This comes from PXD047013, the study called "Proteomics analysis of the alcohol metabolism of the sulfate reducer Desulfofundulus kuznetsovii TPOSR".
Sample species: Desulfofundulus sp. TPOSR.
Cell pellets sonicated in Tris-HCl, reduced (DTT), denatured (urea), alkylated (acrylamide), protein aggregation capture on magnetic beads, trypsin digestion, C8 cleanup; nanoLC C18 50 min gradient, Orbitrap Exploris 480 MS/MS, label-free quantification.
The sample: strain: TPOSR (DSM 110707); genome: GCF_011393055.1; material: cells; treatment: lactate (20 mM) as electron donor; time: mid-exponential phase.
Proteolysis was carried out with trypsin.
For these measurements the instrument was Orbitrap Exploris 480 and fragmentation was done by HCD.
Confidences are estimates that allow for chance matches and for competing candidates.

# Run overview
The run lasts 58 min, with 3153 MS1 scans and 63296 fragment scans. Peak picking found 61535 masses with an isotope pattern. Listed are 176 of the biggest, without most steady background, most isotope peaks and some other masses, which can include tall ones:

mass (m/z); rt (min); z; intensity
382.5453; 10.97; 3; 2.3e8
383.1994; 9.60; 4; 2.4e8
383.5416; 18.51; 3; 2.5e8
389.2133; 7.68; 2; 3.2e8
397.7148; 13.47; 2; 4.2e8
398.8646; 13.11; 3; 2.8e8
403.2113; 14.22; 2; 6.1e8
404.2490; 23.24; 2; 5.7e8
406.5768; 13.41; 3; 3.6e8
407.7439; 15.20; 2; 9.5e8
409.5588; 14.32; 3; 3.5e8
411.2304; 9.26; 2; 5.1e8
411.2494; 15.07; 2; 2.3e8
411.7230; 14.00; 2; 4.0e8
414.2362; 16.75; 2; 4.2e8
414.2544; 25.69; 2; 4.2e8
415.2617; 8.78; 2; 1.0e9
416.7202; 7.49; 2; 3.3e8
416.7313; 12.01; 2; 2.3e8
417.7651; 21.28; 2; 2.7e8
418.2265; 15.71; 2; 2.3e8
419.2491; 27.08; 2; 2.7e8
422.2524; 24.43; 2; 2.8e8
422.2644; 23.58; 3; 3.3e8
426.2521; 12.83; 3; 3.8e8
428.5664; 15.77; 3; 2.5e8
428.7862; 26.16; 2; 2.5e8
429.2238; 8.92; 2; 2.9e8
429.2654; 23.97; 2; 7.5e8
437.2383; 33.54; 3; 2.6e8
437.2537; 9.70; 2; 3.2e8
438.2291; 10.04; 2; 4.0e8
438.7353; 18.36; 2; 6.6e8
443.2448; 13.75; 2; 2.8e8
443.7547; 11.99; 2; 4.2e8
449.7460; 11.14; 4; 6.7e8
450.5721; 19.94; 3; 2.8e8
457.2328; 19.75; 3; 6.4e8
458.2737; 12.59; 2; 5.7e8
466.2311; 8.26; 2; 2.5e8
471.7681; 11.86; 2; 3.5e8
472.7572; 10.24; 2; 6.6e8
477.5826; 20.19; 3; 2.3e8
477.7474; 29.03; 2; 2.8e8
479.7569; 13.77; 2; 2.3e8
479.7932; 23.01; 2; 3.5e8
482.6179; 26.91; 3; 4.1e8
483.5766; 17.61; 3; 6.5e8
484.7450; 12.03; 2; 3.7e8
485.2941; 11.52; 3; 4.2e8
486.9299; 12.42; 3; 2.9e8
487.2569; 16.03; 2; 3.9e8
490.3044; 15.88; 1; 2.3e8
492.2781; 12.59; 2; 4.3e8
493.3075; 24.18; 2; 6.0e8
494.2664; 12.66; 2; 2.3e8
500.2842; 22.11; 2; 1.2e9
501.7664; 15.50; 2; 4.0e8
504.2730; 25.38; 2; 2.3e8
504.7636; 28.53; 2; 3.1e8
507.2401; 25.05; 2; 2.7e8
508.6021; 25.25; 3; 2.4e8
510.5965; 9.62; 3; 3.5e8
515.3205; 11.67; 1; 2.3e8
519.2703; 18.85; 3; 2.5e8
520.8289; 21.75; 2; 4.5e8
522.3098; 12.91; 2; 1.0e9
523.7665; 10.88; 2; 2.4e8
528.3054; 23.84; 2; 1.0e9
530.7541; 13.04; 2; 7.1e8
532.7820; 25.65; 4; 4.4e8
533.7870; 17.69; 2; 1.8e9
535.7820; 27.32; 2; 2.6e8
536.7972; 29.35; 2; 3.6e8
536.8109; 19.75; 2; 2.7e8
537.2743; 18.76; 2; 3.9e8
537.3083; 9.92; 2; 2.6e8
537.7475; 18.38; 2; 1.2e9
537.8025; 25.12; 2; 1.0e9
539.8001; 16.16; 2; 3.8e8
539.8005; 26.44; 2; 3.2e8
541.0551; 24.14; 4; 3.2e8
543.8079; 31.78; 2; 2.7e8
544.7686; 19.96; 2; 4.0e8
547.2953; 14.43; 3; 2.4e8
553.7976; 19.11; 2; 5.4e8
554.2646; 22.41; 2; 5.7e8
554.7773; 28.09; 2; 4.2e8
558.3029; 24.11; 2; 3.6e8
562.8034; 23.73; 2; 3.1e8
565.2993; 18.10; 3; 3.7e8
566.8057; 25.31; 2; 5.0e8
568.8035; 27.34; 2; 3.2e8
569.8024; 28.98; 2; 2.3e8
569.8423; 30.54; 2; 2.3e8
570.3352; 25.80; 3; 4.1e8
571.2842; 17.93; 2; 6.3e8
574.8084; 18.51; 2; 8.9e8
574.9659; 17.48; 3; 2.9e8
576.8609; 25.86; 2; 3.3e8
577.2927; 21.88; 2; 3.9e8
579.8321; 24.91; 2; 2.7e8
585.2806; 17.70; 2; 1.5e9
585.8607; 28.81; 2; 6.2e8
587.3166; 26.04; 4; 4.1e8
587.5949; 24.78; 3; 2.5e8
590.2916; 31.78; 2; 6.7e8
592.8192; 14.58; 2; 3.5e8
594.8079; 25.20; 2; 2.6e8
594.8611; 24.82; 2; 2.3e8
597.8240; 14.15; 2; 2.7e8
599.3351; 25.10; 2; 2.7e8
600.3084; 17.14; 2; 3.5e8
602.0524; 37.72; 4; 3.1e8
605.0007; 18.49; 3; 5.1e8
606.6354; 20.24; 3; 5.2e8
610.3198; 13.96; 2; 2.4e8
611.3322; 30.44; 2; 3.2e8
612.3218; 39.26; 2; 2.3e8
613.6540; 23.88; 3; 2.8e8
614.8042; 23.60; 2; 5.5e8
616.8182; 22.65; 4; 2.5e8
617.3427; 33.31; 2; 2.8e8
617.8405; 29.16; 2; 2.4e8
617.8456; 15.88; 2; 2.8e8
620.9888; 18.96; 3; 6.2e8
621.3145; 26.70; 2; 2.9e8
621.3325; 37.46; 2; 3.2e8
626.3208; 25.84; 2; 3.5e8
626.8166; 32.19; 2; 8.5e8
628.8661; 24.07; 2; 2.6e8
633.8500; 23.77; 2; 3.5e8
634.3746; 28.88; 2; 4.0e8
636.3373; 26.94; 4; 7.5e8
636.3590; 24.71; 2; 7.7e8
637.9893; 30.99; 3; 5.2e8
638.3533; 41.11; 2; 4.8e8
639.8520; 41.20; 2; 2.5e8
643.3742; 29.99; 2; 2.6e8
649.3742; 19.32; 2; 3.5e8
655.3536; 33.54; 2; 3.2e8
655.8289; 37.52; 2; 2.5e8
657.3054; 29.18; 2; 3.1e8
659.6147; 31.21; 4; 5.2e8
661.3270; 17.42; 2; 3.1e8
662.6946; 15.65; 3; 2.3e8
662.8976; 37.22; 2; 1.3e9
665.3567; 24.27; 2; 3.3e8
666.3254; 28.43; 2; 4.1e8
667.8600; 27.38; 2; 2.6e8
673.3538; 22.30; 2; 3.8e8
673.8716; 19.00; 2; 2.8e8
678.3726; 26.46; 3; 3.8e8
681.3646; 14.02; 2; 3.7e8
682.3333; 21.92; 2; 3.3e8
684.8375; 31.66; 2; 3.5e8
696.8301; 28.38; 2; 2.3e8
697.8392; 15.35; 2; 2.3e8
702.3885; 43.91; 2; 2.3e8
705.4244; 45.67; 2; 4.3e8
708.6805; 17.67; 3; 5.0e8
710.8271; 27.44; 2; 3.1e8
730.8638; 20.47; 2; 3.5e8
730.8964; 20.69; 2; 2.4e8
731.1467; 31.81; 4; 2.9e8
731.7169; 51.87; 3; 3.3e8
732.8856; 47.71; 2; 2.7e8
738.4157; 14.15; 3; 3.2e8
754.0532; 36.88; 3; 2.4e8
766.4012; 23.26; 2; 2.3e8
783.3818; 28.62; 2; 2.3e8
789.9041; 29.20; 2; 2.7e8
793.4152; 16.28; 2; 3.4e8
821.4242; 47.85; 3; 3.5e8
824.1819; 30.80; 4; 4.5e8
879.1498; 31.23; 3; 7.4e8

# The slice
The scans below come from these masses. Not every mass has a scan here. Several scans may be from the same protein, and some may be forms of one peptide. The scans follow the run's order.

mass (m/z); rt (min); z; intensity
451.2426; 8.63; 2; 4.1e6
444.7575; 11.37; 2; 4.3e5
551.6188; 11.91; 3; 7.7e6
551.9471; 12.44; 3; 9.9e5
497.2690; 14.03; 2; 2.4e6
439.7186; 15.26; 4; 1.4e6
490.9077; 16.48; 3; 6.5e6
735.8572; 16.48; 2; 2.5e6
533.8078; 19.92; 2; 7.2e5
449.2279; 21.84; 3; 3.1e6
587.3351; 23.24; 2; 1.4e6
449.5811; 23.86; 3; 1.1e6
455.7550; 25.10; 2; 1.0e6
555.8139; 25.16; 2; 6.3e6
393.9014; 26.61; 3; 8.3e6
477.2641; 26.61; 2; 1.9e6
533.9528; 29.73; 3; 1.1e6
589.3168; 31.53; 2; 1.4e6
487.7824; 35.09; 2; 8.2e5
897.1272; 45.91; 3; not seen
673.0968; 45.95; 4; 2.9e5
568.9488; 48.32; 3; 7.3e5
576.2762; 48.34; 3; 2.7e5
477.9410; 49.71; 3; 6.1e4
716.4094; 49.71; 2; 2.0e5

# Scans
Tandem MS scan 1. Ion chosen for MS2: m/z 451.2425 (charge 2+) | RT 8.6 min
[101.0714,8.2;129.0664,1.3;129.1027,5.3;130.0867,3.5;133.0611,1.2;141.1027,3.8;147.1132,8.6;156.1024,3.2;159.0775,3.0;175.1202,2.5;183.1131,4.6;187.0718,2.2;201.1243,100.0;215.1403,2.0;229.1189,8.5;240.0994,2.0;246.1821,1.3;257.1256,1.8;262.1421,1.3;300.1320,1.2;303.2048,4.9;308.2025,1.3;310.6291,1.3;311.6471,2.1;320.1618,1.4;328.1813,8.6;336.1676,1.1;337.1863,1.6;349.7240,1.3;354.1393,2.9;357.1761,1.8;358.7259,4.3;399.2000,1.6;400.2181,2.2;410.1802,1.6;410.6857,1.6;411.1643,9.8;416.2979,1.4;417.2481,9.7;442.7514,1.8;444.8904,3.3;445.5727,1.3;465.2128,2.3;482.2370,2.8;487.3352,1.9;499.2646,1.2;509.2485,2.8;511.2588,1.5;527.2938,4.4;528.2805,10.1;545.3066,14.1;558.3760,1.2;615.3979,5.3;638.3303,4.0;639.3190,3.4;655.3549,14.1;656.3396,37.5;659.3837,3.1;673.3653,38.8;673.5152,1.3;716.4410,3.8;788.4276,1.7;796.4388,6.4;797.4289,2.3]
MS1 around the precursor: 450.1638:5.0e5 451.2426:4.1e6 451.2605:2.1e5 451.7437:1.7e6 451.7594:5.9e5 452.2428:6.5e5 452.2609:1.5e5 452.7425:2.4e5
Annotated peaks:
147.1132	y1
246.1821	y2
303.2048	y3
417.2481	y4
545.3066	y5
673.3653	y6
337.1863	y6^2
229.1189	b2
357.1761	b3
129.1027	y1-H2O
130.0867	y1-NH3
400.2181	y4-NH3
528.2805	y5-NH3
656.3396	y6-NH3
201.1243	a2
257.1256	int(QQ)
300.1320	int(QNG)
399.2000	int(QNGV)
101.0714	imm Q
Best candidate: DIQQNGVK
Match probability: 95%
From: Predicted Zn-dependent peptidase (SAMN02745219_00318, A0A1M6B6A6, Desulfofundulus thermosubterraneus)

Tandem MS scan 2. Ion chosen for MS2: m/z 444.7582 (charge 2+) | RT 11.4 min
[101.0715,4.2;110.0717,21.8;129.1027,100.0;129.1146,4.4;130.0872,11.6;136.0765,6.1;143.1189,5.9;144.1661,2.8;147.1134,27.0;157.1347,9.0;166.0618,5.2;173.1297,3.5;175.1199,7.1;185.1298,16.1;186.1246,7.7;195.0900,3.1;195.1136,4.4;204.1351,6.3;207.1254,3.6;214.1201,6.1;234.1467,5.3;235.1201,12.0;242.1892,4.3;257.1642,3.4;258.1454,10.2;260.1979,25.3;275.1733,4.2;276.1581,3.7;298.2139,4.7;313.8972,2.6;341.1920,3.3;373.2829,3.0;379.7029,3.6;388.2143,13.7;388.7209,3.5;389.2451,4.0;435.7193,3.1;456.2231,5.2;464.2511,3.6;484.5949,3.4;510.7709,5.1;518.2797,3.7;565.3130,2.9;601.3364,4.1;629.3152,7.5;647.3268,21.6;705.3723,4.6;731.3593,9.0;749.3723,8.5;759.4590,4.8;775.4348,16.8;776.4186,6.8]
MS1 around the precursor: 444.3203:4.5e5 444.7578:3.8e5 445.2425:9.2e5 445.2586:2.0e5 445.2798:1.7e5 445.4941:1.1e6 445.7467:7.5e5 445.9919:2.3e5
Annotated peaks:
147.1134	y1
276.1581	y2
389.2451	y3
518.2797	y4
647.3268	y5
775.4348	y6
388.2143	y6^2
242.1892	b2
129.1027	y1-H2O
130.0872	y1-NH3
258.1454	y2-H2O
629.3152	y5-H2O
379.7029	y6-NH3^2
Best candidate: IKEELEK
Match probability: 95%
From: NADH-quinone oxidoreductase subunit F (SAMN02745219_01617, A0A1M6G3T9, Desulfofundulus thermosubterraneus)

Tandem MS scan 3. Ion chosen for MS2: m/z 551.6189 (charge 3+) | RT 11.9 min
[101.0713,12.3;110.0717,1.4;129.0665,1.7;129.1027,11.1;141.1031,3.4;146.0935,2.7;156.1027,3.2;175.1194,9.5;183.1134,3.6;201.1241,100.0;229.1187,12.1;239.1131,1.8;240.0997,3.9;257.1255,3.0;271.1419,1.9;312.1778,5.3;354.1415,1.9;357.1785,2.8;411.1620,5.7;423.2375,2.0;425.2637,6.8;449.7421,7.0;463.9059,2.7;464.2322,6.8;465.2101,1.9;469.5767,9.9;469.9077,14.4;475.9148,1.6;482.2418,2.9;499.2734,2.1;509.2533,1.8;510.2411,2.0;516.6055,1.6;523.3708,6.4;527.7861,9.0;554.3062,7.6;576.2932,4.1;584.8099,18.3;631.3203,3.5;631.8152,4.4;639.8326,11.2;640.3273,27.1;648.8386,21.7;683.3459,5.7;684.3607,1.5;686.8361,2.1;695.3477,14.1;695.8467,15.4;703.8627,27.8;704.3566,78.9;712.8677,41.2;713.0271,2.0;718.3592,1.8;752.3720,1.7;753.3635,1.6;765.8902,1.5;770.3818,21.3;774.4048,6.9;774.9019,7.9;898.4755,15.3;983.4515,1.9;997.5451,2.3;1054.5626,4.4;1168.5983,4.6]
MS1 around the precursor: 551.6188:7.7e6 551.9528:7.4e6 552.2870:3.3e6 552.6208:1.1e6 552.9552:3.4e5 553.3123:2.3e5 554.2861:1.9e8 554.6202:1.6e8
Relative to scan 1, this peptide measures about 751.36 Da heavier. The peaks in common include scan 1's b2 and b3. Moved by the same mass, divided by the ion's charge: that scan's y1 to 898.4755 (y7 here), y2 to 997.5451 (y8 here), y3 to 1054.5626 (y9 here), y6^2 to 712.8677 (y12^2 here).
Annotated peaks:
175.1194	y1
312.1778	y2
425.2637	y3
554.3062	y4
683.3459	y5
770.3818	y6
898.4755	y7
449.7421	y7^2
997.5451	y8
499.2734	y8^2
1054.5626	y9
527.7861	y9^2
584.8099	y10^2
648.8386	y11^2
712.8677	y12^2
229.1187	b2
357.1785	b3
752.3720	y6-H2O
576.2932	y10-NH3^2
639.8326	y11-H2O^2
640.3273	y11-NH3^2
703.8627	y12-H2O^2
704.3566	y12-NH3^2
201.1241	a2
257.1255	int(QQ)
271.1419	int(NGV)
101.0713	imm Q
110.0717	imm H
Best candidate: DIQQNGVKSEELHR
Match probability: 99%
From: Predicted Zn-dependent peptidase (SAMN02745219_00318, A0A1M6B6A6, Desulfofundulus thermosubterraneus)

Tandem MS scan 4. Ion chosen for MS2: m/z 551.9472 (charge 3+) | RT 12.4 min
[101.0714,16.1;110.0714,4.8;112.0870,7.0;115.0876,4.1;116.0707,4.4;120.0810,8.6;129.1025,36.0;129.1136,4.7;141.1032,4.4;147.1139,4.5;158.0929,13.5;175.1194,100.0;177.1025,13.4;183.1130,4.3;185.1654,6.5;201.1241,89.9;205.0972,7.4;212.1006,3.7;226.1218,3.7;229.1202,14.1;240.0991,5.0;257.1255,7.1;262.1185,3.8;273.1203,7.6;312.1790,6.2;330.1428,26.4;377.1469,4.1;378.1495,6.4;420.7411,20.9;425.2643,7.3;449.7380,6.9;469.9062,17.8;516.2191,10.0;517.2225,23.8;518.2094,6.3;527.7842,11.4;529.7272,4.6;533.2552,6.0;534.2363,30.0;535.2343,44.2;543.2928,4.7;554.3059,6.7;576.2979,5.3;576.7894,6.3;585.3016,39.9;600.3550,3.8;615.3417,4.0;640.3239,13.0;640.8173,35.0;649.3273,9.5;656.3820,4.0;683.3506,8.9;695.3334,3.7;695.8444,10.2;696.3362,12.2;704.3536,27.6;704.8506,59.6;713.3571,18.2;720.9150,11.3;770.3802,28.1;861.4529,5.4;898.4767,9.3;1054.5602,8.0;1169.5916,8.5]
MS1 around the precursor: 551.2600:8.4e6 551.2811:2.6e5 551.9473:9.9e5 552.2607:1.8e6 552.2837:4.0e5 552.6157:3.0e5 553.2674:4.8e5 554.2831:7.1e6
Compared with scan 3, the neutral mass is about 0.98 Da heavier. Shared peaks include that scan's y3, y4, y5, y6, y7, y7^2, y9 and y9^2. Moved by the same mass, divided by the ion's charge: that scan's y10^2 to 585.3016, y11^2 to 649.3273, y12^2 to 713.3571.
Annotated peaks:
175.1194	y1
312.1790	y2
425.2643	y3
554.3059	y4
683.3506	y5
770.3802	y6
898.4767	y7
449.7380	y7^2
1054.5602	y9
527.7842	y9^2
1169.5916	y10
585.3016	y10^2
649.3273	y11^2
713.3571	y12^2
229.1202	b2
158.0929	y1-NH3
576.2979	y10-H2O^2
576.7894	y10-NH3^2
640.3239	y11-H2O^2
640.8173	y11-NH3^2
704.3536	y12-H2O^2
704.8506	y12-NH3^2
201.1241	a2
257.1255	int(QQ)
101.0714	imm Q
110.0714	imm H
112.0870	imm R-NH3
129.1136	imm R
Best candidate: DIQQN(deam)GVKSEELHR
Match probability: 99%
From: Predicted Zn-dependent peptidase (SAMN02745219_00318, A0A1M6B6A6, Desulfofundulus thermosubterraneus)

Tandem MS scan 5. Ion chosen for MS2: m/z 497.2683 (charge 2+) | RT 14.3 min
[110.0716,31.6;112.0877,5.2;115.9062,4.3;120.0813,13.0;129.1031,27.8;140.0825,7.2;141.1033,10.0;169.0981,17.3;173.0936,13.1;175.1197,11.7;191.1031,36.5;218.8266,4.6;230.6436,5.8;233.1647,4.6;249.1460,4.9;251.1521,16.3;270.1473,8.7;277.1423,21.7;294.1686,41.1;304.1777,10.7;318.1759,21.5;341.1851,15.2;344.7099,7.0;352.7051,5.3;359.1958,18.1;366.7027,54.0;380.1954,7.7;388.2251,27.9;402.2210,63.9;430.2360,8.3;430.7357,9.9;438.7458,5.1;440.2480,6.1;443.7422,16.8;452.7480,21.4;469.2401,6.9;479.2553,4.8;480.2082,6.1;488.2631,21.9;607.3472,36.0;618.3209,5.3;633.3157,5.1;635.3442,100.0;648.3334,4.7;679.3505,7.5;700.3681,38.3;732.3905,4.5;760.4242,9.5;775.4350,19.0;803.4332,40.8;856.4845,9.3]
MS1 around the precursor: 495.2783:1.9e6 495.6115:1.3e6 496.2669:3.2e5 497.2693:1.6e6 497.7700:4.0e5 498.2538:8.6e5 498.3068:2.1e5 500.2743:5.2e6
Annotated peaks:
191.1031	y2
359.1958	y4
700.3681	y7
294.1686	b2
635.3442	b5
318.1759	b5^2
732.3905	b6
366.7027	b6^2
803.4332	b7
402.2210	b7^2
452.7480	b8^2
173.0936	y2-H2O
341.1851	y4-H2O
277.1423	b2-NH3
618.3209	b5-NH3
443.7422	b8-H2O^2
607.3472	a5
775.4350	a7
141.1033	int(PA-CO)
169.0981	int(PA)
270.1473	int(PAT)
110.0716	imm H
112.0877	imm R-NH3
120.0813	imm F
Best candidate: HRPPFPATA
Match probability: 99%
From: NADH-quinone oxidoreductase subunit F (SAMN02745219_01617, A0A1M6G3T9, Desulfofundulus thermosubterraneus)

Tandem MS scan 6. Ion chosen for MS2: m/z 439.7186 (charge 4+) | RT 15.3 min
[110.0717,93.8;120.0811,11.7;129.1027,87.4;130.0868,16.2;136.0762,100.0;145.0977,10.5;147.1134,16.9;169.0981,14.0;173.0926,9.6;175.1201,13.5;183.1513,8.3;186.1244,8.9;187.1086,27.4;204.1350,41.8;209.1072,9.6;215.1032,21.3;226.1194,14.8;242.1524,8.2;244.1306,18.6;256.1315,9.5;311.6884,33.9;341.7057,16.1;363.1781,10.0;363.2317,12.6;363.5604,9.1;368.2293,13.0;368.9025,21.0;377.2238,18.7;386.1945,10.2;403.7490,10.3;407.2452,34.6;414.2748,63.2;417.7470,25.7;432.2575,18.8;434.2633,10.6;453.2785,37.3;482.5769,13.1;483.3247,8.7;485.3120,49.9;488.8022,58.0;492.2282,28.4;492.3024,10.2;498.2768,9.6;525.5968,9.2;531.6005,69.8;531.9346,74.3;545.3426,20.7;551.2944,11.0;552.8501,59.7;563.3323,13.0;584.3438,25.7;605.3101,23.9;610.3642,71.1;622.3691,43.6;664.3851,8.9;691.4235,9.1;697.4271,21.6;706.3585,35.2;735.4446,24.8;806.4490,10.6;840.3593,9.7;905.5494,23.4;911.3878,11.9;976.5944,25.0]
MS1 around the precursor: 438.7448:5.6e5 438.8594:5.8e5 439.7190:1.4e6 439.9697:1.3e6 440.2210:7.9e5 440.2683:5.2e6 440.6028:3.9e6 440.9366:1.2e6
Annotated peaks:
175.1201	y1
432.2575	y3
545.3426	y4
341.7057	y5^2
377.2238	y6^2
482.5769	y11^3
531.6005	y12^3
664.3851	y5-H2O
110.0717	imm H
120.0811	imm F
136.0762	imm Y
531.9346	y12^3 M+1
Best candidate: YFRDEYEAHIKER
Match probability: 99%
From: NADH-quinone oxidoreductase subunit F (SAMN02745219_01617, A0A1M6G3T9, Desulfofundulus thermosubterraneus)
Looks chimeric with: VDKAGIIHAPIGK (3+), giving y1 147.1134, y2 204.1350, b2 215.1032, y4 414.2748, y5 485.3120, b6 584.3438, y6 622.3691, b7 697.4271, y10 976.5944

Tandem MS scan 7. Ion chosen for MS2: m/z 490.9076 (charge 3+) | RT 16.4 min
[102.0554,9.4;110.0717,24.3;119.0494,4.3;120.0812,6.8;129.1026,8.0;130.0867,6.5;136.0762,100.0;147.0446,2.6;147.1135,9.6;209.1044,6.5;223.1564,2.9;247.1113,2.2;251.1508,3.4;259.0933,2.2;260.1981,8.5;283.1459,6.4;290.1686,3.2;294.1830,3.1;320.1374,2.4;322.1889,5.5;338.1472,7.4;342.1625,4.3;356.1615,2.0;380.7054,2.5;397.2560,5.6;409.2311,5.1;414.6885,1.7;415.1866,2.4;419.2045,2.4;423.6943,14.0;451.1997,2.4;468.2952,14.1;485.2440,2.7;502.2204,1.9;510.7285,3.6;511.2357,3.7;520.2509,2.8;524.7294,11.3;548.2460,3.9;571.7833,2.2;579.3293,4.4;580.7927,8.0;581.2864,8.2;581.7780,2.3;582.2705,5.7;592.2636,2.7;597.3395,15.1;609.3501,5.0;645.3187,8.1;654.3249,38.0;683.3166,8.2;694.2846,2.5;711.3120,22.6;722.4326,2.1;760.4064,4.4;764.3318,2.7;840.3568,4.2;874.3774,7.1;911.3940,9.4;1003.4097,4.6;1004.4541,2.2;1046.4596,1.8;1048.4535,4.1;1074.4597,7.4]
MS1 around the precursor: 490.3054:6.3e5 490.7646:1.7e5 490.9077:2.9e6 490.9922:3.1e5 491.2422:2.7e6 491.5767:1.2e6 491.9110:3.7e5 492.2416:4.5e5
Annotated peaks:
147.1135	y1
260.1981	y2
397.2560	y3
468.2952	y4
597.3395	y5
760.4064	y6
380.7054	y6^2
580.7927	y9^2
654.3249	y10^2
582.2705	b4
711.3120	b5
356.1615	b5^2
874.3774	b6
1003.4097	b7
1074.4597	b8
129.1026	y1-H2O
130.0867	y1-NH3
579.3293	y5-H2O
290.1686	y5-H2O^2
571.7833	y9-H2O^2
645.3187	y10-H2O^2
694.2846	b5-NH3
283.1459	a2
683.3166	a5
1046.4596	a8
209.1044	int(AH)
223.1564	int(HI-CO)
251.1508	int(HI)
320.1374	int(EAH-H2O)
322.1889	int(AHI)
338.1472	int(EAH)
419.2045	int(FRD)
548.2460	int(FRDE)
102.0554	imm E
110.0717	imm H
120.0812	imm F
136.0762	imm Y
Best candidate: YFRDEYEAHIK
Match probability: 99%
From: NADH-quinone oxidoreductase subunit F (SAMN02745219_01617, A0A1M6G3T9, Desulfofundulus thermosubterraneus)

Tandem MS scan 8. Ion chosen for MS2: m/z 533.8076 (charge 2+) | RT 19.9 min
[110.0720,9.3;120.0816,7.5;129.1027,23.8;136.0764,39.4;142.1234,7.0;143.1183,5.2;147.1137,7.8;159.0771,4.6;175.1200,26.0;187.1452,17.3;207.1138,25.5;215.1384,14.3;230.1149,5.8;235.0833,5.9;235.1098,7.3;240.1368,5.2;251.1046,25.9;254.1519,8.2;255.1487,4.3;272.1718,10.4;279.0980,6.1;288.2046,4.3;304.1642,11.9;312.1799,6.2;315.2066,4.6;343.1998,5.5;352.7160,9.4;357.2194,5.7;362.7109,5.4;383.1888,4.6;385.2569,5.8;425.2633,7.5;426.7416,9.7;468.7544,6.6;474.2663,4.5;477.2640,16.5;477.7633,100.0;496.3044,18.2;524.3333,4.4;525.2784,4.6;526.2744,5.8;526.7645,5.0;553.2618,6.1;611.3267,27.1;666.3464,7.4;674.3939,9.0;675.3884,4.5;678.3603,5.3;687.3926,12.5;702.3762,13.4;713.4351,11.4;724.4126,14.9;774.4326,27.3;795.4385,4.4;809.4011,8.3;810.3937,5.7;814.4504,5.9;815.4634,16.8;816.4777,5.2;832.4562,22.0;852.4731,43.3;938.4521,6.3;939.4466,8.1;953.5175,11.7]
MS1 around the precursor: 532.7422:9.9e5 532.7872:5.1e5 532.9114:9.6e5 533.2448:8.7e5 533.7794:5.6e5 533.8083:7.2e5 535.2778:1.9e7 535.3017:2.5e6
Annotated peaks:
175.1200	y1
312.1799	y2
425.2633	y3
496.3044	y4
611.3267	y5
724.4126	y6
362.7109	y6^2
852.4731	y8
426.7416	y8^2
953.5175	y9
477.2640	y9^2
215.1384	b2
343.1998	b4
468.7544	y9-NH3^2
254.1519	b3-H2O
187.1452	a2
315.2066	a4
230.1149	int(TGA)
110.0720	imm H
Best candidate: LTGALDALHR
Match probability: 99%
From: 6,7-dimethyl-8-ribityllumazine synthase (ribH, A0A1M6KFX8, Desulfofundulus thermosubterraneus)

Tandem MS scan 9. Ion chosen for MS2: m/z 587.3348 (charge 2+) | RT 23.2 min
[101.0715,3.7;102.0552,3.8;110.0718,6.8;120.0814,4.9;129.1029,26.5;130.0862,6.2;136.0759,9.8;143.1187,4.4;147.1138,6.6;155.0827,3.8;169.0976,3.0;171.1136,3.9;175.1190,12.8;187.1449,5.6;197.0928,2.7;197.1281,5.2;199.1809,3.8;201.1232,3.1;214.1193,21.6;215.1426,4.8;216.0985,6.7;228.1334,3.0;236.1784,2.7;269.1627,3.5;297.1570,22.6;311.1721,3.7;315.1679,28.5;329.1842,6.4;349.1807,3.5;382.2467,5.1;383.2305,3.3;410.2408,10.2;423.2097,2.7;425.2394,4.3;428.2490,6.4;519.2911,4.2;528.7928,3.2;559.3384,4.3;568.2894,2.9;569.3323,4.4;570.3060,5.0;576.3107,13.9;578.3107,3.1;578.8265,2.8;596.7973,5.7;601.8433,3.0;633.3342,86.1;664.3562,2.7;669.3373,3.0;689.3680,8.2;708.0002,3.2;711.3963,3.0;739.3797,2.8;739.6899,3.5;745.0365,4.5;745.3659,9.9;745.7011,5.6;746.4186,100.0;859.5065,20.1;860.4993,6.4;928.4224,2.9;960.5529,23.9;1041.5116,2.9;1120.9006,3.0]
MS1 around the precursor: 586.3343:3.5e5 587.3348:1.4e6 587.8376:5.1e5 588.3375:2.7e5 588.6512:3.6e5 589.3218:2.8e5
Annotated peaks:
175.1190	y1
349.1807	y3
519.2911	y5
576.3107	y6
633.3342	y7
746.4186	y8
859.5065	y9
960.5529	y10
214.1193	b2
315.1679	b3
428.2490	b4
528.7928	y11-H2O^2
197.0928	b2-NH3
297.1570	b3-H2O
410.2408	b4-H2O
578.8265	prec-NH3^2
143.1187	int(LG-CO)
171.1136	int(LG)
201.1232	int(IS)
216.0985	int(NT)
228.1334	int(LGG)
311.1721	int(NTI-H2O)
329.1842	int(NTI)
Best candidate: VNTILGGGISSR
Match probability: 99%
From: Predicted Zn-dependent peptidase (SAMN02745219_00318, A0A1M6B6A6, Desulfofundulus thermosubterraneus)

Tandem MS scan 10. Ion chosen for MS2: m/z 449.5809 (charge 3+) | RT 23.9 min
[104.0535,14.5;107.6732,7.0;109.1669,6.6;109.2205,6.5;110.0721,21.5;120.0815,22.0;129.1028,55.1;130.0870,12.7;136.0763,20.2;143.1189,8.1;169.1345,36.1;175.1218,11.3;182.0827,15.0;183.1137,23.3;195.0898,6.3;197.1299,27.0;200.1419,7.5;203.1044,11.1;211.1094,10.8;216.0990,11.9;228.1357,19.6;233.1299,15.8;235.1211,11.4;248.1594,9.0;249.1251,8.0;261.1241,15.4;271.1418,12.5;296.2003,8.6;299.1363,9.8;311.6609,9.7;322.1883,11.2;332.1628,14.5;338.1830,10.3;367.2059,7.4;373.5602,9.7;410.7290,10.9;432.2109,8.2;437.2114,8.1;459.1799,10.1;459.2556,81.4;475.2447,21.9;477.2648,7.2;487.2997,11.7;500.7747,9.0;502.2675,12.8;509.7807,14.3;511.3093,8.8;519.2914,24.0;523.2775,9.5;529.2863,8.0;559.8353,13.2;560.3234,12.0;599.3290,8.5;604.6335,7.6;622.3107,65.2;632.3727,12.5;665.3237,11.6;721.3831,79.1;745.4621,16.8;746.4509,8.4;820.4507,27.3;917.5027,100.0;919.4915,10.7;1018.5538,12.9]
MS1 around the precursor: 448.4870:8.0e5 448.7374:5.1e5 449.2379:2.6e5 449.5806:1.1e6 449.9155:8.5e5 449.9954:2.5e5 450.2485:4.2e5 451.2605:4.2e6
Annotated peaks:
175.1218	y1
338.1830	y2
475.2447	y3
622.3107	y4
311.6609	y4^2
721.3831	y5
820.4507	y6
410.7290	y6^2
917.5027	y7
459.2556	y7^2
1018.5538	y8
509.7807	y8^2
228.1357	b2
500.7747	y8-H2O^2
211.1094	b2-NH3
200.1419	a2
169.1345	int(PV-CO)
197.1299	int(PV)
203.1044	int(TT)
216.0990	int(NT)
296.2003	int(PVV)
110.0721	imm H
120.0815	imm F
136.0763	imm Y
Best candidate: LNTTPVVFHYR
Match probability: 99%
From: Vancomycin resistance protein YoaR, contains peptidoglycan-binding and VanW domains (SAMN02745219_02277, A0A1M6ICK5, Desulfofundulus thermosubterraneus)

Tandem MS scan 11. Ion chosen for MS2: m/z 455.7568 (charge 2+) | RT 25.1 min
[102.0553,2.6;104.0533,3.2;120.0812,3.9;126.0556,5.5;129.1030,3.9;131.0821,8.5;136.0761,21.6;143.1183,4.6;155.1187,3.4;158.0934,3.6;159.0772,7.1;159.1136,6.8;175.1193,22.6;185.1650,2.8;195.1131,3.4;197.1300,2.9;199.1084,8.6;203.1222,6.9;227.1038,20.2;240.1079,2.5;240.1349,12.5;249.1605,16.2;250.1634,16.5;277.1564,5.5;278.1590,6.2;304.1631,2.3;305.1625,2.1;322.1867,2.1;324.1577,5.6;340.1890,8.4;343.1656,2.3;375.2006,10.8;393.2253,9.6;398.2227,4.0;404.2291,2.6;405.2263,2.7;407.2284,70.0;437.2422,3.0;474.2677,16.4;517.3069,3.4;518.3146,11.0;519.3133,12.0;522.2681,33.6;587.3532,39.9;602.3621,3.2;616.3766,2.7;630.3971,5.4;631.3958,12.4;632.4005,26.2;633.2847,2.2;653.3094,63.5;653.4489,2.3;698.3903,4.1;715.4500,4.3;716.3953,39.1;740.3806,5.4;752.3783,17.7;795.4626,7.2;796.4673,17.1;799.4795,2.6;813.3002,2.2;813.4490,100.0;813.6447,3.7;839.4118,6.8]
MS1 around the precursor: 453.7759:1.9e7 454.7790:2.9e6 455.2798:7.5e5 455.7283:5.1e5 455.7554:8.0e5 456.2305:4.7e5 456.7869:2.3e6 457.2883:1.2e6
Annotated peaks:
175.1193	y1
304.1631	y2
375.2006	y3
474.2677	y4
587.3532	y5
716.3953	y6
813.4490	y7
407.2284	y7^2
195.1131	b2
324.1577	b3
437.2422	b4
158.0934	y1-NH3
698.3903	y6-H2O
398.2227	y7-H2O^2
199.1084	int(PE-CO)
227.1038	int(PE)
340.1890	int(PEL)
102.0553	imm E
Best candidate: PPELVAER
Match probability: 99%
From: NADH-quinone oxidoreductase subunit F (SAMN02745219_01617, A0A1M6G3T9, Desulfofundulus thermosubterraneus)

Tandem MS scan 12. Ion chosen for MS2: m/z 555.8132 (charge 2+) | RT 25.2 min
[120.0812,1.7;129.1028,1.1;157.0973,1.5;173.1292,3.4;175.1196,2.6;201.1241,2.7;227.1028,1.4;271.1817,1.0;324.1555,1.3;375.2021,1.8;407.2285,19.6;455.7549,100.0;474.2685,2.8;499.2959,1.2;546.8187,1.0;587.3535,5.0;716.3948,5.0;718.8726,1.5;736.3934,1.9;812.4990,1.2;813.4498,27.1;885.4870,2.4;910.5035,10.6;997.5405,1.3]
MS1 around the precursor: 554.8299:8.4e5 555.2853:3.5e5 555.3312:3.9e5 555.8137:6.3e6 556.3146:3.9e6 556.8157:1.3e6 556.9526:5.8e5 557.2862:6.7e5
Relative to scan 11, the neutral mass is about 200.11 Da heavier. Shared peaks include that scan's y1, y3, y4, y5, y6, y7 and y7^2.
Annotated peaks:
175.1196	y1
375.2021	y3
474.2685	y4
587.3535	y5
716.3948	y6
813.4498	y7
407.2285	y7^2
910.5035	y8
455.7549	y8^2
997.5405	y9
201.1241	b2
173.1292	a2
227.1028	int(PE)
324.1555	int(PPE)
Best candidate: LSPPELVAER
Match probability: 99%
From: NADH-quinone oxidoreductase subunit F (SAMN02745219_01617, A0A1M6G3T9, Desulfofundulus thermosubterraneus)

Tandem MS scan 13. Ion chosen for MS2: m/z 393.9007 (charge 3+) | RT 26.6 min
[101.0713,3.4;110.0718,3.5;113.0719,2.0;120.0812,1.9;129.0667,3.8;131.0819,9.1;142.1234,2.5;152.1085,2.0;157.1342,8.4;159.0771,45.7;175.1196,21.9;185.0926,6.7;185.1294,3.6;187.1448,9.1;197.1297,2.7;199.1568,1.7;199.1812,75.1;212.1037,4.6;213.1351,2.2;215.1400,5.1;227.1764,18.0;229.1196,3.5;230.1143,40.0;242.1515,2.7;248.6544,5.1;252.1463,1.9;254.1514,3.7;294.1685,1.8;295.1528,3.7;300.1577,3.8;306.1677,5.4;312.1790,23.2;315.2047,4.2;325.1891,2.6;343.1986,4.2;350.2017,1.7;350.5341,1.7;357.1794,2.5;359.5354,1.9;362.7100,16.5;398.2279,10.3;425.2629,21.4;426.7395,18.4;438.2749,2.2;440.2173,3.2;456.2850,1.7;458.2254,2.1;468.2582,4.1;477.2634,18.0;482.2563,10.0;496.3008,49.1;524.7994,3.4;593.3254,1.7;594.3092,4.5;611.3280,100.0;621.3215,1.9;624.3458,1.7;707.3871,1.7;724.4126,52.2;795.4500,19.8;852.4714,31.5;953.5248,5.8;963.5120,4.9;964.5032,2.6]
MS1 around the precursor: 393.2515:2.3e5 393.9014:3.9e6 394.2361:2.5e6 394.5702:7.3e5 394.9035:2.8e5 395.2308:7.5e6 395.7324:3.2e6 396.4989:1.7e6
Relative to scan 8, the neutral mass is about 113.08 Da heavier. The peaks in common include that scan's y4, y5, y6, y6^2, y8, y8^2, y9 and y9^2. Moved by the same mass: that scan's b4 to 456.2850 (b5 here).
Annotated peaks:
175.1196	y1
312.1790	y2
425.2629	y3
213.1351	y3^2
496.3008	y4
248.6544	y4^2
611.3280	y5
306.1677	y5^2
724.4126	y6
362.7100	y6^2
795.4500	y7
398.2279	y7^2
852.4714	y8
426.7395	y8^2
953.5248	y9
477.2634	y9^2
227.1764	b2
456.2850	b5
294.1685	y2-H2O
295.1528	y2-NH3
707.3871	y6-NH3
468.2582	y9-H2O^2
524.7994	y10-H2O^2
438.2749	b5-H2O
199.1812	a2
101.0713	int(GA-CO)
129.0667	int(GA)
131.0819	int(TG-CO)
157.1342	int(AL-CO)
159.0771	int(TG)
185.1294	int(AL)
187.1448	int(LT-CO)
197.1297	int(LT-H2O)
212.1037	int(TGA-H2O)
215.1400	int(LT)
229.1196	int(LD)
230.1143	int(TGA)
242.1515	int(GAL)
300.1577	int(ALD)
343.1986	int(LTGA)
357.1794	int(GALD)
110.0718	imm H
Best candidate: LLTGALDALHR
Match probability: 99%
From: 6,7-dimethyl-8-ribityllumazine synthase (ribH, A0A1M6KFX8, Desulfofundulus thermosubterraneus)

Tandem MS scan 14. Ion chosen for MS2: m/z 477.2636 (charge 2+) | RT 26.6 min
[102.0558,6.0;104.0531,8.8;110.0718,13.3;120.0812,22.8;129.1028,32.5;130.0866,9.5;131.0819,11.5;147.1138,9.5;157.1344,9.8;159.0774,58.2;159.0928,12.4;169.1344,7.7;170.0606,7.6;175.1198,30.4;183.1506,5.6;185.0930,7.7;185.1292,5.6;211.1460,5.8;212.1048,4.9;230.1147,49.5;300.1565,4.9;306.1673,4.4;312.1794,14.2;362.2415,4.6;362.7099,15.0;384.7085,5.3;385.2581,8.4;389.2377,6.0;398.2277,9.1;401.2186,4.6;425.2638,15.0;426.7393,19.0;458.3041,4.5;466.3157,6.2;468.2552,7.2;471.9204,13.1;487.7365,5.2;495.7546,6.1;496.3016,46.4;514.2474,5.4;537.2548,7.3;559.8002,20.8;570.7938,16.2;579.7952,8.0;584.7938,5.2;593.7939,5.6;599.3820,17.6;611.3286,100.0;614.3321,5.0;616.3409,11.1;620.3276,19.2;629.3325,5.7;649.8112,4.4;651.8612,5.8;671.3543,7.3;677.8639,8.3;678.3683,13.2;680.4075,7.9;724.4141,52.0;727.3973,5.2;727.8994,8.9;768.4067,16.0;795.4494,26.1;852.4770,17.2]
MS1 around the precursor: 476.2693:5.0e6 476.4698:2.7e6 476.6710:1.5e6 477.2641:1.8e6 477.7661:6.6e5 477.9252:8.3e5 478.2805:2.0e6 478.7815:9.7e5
Compared with scan 8, this peptide measures about 113.09 Da lighter. Shared peaks include that scan's y2, y3, y4, y5, y6, y6^2, y8 and y8^2. Moved by the same mass: scan 8's b4 to 230.1147 (b3 here).
Annotated peaks:
175.1198	y1
312.1794	y2
425.2638	y3
496.3016	y4
611.3286	y5
306.1673	y5^2
724.4141	y6
362.7099	y6^2
795.4494	y7
398.2277	y7^2
852.4770	y8
426.7393	y8^2
159.0774	b2
230.1147	b3
212.1048	b3-H2O
131.0819	a2
468.2552	prec-H2O^2
157.1344	int(AL-CO)
185.1292	int(AL)
300.1565	int(ALD)
110.0718	imm H
Best candidate: TGALDALHR
Match probability: 99%
From: 6,7-dimethyl-8-ribityllumazine synthase (ribH, A0A1M6KFX8, Desulfofundulus thermosubterraneus)

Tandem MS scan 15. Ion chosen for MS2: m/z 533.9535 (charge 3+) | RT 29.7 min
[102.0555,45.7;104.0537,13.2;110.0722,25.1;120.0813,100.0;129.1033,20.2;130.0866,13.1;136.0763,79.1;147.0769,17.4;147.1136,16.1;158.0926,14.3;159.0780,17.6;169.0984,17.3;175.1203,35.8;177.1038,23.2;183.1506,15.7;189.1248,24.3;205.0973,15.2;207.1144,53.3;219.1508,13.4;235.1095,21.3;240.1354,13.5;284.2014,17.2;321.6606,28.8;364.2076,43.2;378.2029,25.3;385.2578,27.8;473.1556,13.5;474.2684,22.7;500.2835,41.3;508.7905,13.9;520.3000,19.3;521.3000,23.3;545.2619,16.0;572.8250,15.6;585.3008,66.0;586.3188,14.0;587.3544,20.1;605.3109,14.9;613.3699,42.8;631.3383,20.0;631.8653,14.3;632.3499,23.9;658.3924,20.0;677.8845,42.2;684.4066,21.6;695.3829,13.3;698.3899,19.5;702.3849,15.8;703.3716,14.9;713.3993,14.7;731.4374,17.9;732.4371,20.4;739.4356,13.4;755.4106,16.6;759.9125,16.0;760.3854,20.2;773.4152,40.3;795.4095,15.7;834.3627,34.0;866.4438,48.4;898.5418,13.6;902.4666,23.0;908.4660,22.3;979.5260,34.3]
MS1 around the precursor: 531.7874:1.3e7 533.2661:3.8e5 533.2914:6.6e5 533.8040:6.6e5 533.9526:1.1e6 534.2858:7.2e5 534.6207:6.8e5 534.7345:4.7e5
Annotated peaks:
147.1136	y1
474.2684	y4
587.3544	y5
658.3924	y6
773.4152	y7
902.4666	y8
585.3008	b5
698.3899	b6
129.1033	y1-H2O
130.0866	y1-NH3
755.4106	y7-H2O
378.2029	y7-H2O^2
102.0555	imm E
Best candidate: NKLNDLEDALQQAK
Match probability: 95%
From: Keratin, type II cytoskeletal 1 (KRT1, P04264, Homo sapiens) (or a close relative), a common contaminant

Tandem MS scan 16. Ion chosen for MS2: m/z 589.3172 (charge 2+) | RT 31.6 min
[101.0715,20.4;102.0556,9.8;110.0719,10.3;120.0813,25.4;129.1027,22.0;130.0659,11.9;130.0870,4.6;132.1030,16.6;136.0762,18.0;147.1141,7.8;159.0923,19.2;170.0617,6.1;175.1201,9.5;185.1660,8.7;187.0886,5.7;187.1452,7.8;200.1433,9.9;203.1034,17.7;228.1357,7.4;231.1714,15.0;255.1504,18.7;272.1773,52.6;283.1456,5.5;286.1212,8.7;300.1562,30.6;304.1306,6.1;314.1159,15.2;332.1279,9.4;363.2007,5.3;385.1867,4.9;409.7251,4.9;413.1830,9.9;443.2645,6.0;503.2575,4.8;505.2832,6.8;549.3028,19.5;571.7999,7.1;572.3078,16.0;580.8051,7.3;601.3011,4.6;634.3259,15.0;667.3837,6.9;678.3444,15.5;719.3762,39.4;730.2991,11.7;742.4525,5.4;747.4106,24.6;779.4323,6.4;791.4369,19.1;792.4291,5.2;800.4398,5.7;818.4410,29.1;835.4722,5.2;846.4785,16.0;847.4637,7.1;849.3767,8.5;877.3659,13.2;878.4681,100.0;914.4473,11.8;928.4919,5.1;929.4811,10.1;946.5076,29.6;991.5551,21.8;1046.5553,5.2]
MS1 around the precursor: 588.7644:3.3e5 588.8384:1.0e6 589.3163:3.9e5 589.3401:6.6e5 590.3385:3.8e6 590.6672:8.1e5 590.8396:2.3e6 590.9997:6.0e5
Annotated peaks:
175.1201	y1
363.2007	y3
549.3028	y5
678.3444	y6
791.4369	y7
878.4681	y8
991.5551	y9
272.1773	a2
580.8051	prec-NH3^2
102.0556	imm E
159.0923	imm W
Best candidate: WLSLESVSTR
Match probability: 99%
From: Predicted Zn-dependent peptidase (SAMN02745219_00318, A0A1M6B6A6, Desulfofundulus thermosubterraneus)

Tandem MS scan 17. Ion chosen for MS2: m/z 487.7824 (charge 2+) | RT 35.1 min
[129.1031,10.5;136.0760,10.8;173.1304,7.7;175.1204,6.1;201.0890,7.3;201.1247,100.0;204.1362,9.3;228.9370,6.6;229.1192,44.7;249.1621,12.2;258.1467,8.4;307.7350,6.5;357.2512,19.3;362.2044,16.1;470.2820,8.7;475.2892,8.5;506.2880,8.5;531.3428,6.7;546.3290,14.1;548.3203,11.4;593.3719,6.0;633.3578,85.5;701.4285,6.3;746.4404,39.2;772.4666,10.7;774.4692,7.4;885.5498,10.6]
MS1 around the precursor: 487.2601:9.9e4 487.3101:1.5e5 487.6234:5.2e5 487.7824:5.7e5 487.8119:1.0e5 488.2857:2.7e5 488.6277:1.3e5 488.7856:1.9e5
Annotated peaks:
204.1362	y2
362.2044	y4
475.2892	y5
546.3290	y6
633.3578	y7
746.4404	y8
229.1192	b2
129.1031	y1-H2O
258.1467	y3-NH3
201.1247	a2
Best candidate: DLLSALSAGK
Match probability: 99%
From: Vancomycin resistance protein YoaR, contains peptidoglycan-binding and VanW domains (SAMN02745219_02277, A0A1M6ICK5, Desulfofundulus thermosubterraneus)

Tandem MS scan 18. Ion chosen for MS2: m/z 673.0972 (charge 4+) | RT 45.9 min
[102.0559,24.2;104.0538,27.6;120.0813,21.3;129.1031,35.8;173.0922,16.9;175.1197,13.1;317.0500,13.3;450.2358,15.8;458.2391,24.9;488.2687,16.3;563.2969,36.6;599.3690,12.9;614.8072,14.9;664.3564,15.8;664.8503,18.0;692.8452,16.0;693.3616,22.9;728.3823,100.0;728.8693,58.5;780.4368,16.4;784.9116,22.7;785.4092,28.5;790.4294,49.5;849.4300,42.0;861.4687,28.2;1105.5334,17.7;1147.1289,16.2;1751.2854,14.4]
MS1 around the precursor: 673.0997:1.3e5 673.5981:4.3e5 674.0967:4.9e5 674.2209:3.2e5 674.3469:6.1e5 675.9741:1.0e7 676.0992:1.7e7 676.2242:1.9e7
Annotated peaks:
563.2969	y5
790.4294	y7
861.4687	y8
614.8072	b13^2
692.8452	b15^2
728.3823	b16^2
784.9116	b17^2
849.4300	b18^2
488.2687	int(LMRS)
102.0559	imm E
104.0538	imm M
785.4092	b17^2 M+1
Best candidate: AGTKAGNKGWDAAVGAIEMANLMRSLG
Match probability: 90%
From: 6,7-dimethyl-8-ribityllumazine synthase (ribH, A0A1M6KFX8, Desulfofundulus thermosubterraneus)

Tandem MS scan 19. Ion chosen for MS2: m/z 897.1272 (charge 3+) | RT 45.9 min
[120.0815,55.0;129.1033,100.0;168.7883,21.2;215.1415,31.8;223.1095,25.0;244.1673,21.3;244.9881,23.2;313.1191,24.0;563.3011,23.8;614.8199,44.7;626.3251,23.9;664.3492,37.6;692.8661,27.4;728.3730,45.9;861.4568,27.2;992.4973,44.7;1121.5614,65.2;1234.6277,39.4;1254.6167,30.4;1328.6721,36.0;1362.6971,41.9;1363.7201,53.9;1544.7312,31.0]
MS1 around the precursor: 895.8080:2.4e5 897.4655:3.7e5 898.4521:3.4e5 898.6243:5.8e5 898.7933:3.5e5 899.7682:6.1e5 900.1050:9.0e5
Same neutral mass as scan 18, at another charge and at about the same time. Recurring here: scan 18's b13^2, b16^2, y5 and y8.
Annotated peaks:
563.3011	y5
861.4568	y8
992.4973	y9
1121.5614	y10
1234.6277	y11
1362.6971	y13
614.8199	b13^2
664.3492	b14^2
692.8661	b15^2
728.3730	b16^2
Best candidate: AGTKAGNKGWDAAVGAIEMANLMRSLG
Match probability: 60%
From: 6,7-dimethyl-8-ribityllumazine synthase (ribH, A0A1M6KFX8, Desulfofundulus thermosubterraneus), if the peptide is right

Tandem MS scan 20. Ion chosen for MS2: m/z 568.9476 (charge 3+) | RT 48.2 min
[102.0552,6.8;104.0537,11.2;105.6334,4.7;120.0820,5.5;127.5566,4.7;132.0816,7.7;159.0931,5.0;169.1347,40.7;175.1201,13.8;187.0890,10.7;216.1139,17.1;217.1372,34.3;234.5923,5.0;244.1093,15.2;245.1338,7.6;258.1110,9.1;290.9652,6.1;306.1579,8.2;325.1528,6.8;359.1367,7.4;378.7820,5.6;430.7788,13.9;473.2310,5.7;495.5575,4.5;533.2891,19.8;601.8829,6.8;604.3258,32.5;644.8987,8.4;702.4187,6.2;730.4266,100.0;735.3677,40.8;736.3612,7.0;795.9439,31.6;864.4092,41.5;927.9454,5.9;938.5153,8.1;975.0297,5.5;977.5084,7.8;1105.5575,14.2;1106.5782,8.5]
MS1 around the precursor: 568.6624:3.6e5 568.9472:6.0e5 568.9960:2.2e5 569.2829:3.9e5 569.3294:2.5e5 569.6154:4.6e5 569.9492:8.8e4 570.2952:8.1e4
Annotated peaks:
175.1201	y1
306.1579	y2
533.2891	y4
604.3258	y5
735.3677	y6
864.4092	y7
1105.5575	y10
244.1093	b2
359.1367	b3
216.1139	a2
258.1110	int(DAA)
102.0552	imm E
104.0537	imm M
159.0931	imm W
Best candidate: GWDAAVGAIEMANLMR
Match probability: 99%
From: 6,7-dimethyl-8-ribityllumazine synthase (ribH, A0A1M6KFX8, Desulfofundulus thermosubterraneus)

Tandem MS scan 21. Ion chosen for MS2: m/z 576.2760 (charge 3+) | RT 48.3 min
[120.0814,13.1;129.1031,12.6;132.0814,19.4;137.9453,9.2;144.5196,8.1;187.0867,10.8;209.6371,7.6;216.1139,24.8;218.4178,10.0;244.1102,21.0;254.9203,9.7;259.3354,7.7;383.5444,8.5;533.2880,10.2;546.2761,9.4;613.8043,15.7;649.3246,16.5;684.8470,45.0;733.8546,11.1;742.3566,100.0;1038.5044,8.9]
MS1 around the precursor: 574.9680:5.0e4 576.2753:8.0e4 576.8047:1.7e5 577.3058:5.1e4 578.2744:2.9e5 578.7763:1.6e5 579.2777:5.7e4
Annotated peaks:
533.2880	y4
613.8043	y11^2
649.3246	y12^2
684.8470	y13^2
742.3566	y14^2
244.1102	b2
216.1139	a2
Best candidate: GWDAAVGAIEMANLMR with a sodium ion in place of a proton (+21.982 Da) (unlocalised)
Match probability: 40%
From: 6,7-dimethyl-8-ribityllumazine synthase (ribH, A0A1M6KFX8, Desulfofundulus thermosubterraneus), if the peptide is right

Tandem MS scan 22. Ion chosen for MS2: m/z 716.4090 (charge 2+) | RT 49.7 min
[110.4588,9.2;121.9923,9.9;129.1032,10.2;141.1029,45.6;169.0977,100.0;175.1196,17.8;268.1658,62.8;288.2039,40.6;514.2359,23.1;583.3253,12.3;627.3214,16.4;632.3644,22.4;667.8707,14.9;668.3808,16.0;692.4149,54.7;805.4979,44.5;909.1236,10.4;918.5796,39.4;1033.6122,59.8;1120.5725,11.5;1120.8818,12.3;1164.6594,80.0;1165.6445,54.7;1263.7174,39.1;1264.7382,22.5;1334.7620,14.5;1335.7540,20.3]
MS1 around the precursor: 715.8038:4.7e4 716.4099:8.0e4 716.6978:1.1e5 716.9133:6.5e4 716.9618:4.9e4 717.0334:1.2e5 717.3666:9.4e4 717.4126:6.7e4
Annotated peaks:
175.1196	y1
288.2039	y2
692.4149	y5
805.4979	y6
918.5796	y7
1033.6122	y8
1164.6594	y9
1263.7174	y10
632.3644	y10^2
1334.7620	y11
169.0977	b2
268.1658	b3
514.2359	b5
627.3214	b6
141.1029	a2
1335.7540	y11 M+1
Best candidate: PAVMDLIFKEIR
Match probability: 99%
From: a variant or close relative of Predicted Zn-dependent peptidase (SAMN02745219_00318, A0A1M6B6A6, Desulfofundulus thermosubterraneus)

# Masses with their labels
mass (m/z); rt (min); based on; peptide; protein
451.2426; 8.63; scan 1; DIQQNGVK; Predicted Zn-dependent peptidase (A0A1M6B6A6)
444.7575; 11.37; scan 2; IKEELEK; NADH-quinone oxidoreductase subunit F (A0A1M6G3T9)
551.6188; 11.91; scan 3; DIQQNGVKSEELHR; Predicted Zn-dependent peptidase (A0A1M6B6A6)
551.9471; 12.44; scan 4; DIQQN(deam)GVKSEELHR; Predicted Zn-dependent peptidase (A0A1M6B6A6)
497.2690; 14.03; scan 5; HRPPFPATA; NADH-quinone oxidoreductase subunit F (A0A1M6G3T9)
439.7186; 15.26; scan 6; YFRDEYEAHIKER; NADH-quinone oxidoreductase subunit F (A0A1M6G3T9)
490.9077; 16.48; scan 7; YFRDEYEAHIK; NADH-quinone oxidoreductase subunit F (A0A1M6G3T9)
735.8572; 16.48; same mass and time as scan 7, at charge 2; YFRDEYEAHIK; NADH-quinone oxidoreductase subunit F (A0A1M6G3T9)
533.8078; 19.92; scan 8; LTGALDALHR; ribH
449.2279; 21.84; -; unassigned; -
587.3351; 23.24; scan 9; VNTILGGGISSR; Predicted Zn-dependent peptidase (A0A1M6B6A6)
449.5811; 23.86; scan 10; LNTTPVVFHYR; Vancomycin resistance protein YoaR, contains peptidoglycan-binding and VanW domains (A0A1M6ICK5)
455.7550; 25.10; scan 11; PPELVAER; NADH-quinone oxidoreductase subunit F (A0A1M6G3T9)
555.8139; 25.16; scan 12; LSPPELVAER; NADH-quinone oxidoreductase subunit F (A0A1M6G3T9)
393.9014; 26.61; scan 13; LLTGALDALHR; ribH
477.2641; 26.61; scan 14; TGALDALHR; ribH
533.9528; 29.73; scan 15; NKLNDLEDALQQAK; KRT1 of Homo sapiens (or a close relative), a contaminant
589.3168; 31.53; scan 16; WLSLESVSTR; Predicted Zn-dependent peptidase (A0A1M6B6A6)
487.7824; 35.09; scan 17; DLLSALSAGK; Vancomycin resistance protein YoaR, contains peptidoglycan-binding and VanW domains (A0A1M6ICK5)
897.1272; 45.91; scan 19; AGTKAGNKGWDAAVGAIEMANLMRSLG (uncertain); ribH, if the peptide is right
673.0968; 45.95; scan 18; AGTKAGNKGWDAAVGAIEMANLMRSLG; ribH
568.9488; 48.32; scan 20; GWDAAVGAIEMANLMR; ribH
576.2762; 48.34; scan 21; GWDAAVGAIEMANLMR plus a sodium ion in place of a proton (+21.982 Da), site not determined (only a guess); ribH, if the peptide is right
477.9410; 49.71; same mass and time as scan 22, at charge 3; PAVMDLIFKEIR; a variant or close relative of Predicted Zn-dependent peptidase (A0A1M6B6A6)
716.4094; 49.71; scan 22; PAVMDLIFKEIR; a variant or close relative of Predicted Zn-dependent peptidase (A0A1M6B6A6)

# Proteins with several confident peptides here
- Scans 1, 3, 4, 9, 16 and 22: 5 peptides of Predicted Zn-dependent peptidase (SAMN02745219_00318, A0A1M6B6A6, Desulfofundulus thermosubterraneus) or of its close relatives.
- Scans 2, 5, 6, 7, 11 and 12: 6 peptides of NADH-quinone oxidoreductase subunit F (SAMN02745219_01617, A0A1M6G3T9, Desulfofundulus thermosubterraneus). These scans cover residues 51-57, 326-334, 540-552 and 623-632 of its 634 residues.
- Scans 8, 13, 14, 18 and 20: 5 peptides of 6,7-dimethyl-8-ribityllumazine synthase (ribH, A0A1M6KFX8, Desulfofundulus thermosubterraneus). These scans cover residues 31-41 and 129-155 of its 155 residues. Scans 19 and 21 may belong here too.
- Scans 10 and 17: 2 peptides of Vancomycin resistance protein YoaR, contains peptidoglycan-binding and VanW domains (SAMN02745219_02277, A0A1M6ICK5, Desulfofundulus thermosubterraneus). These scans cover residues 63-73 and 181-190 of its 522 residues.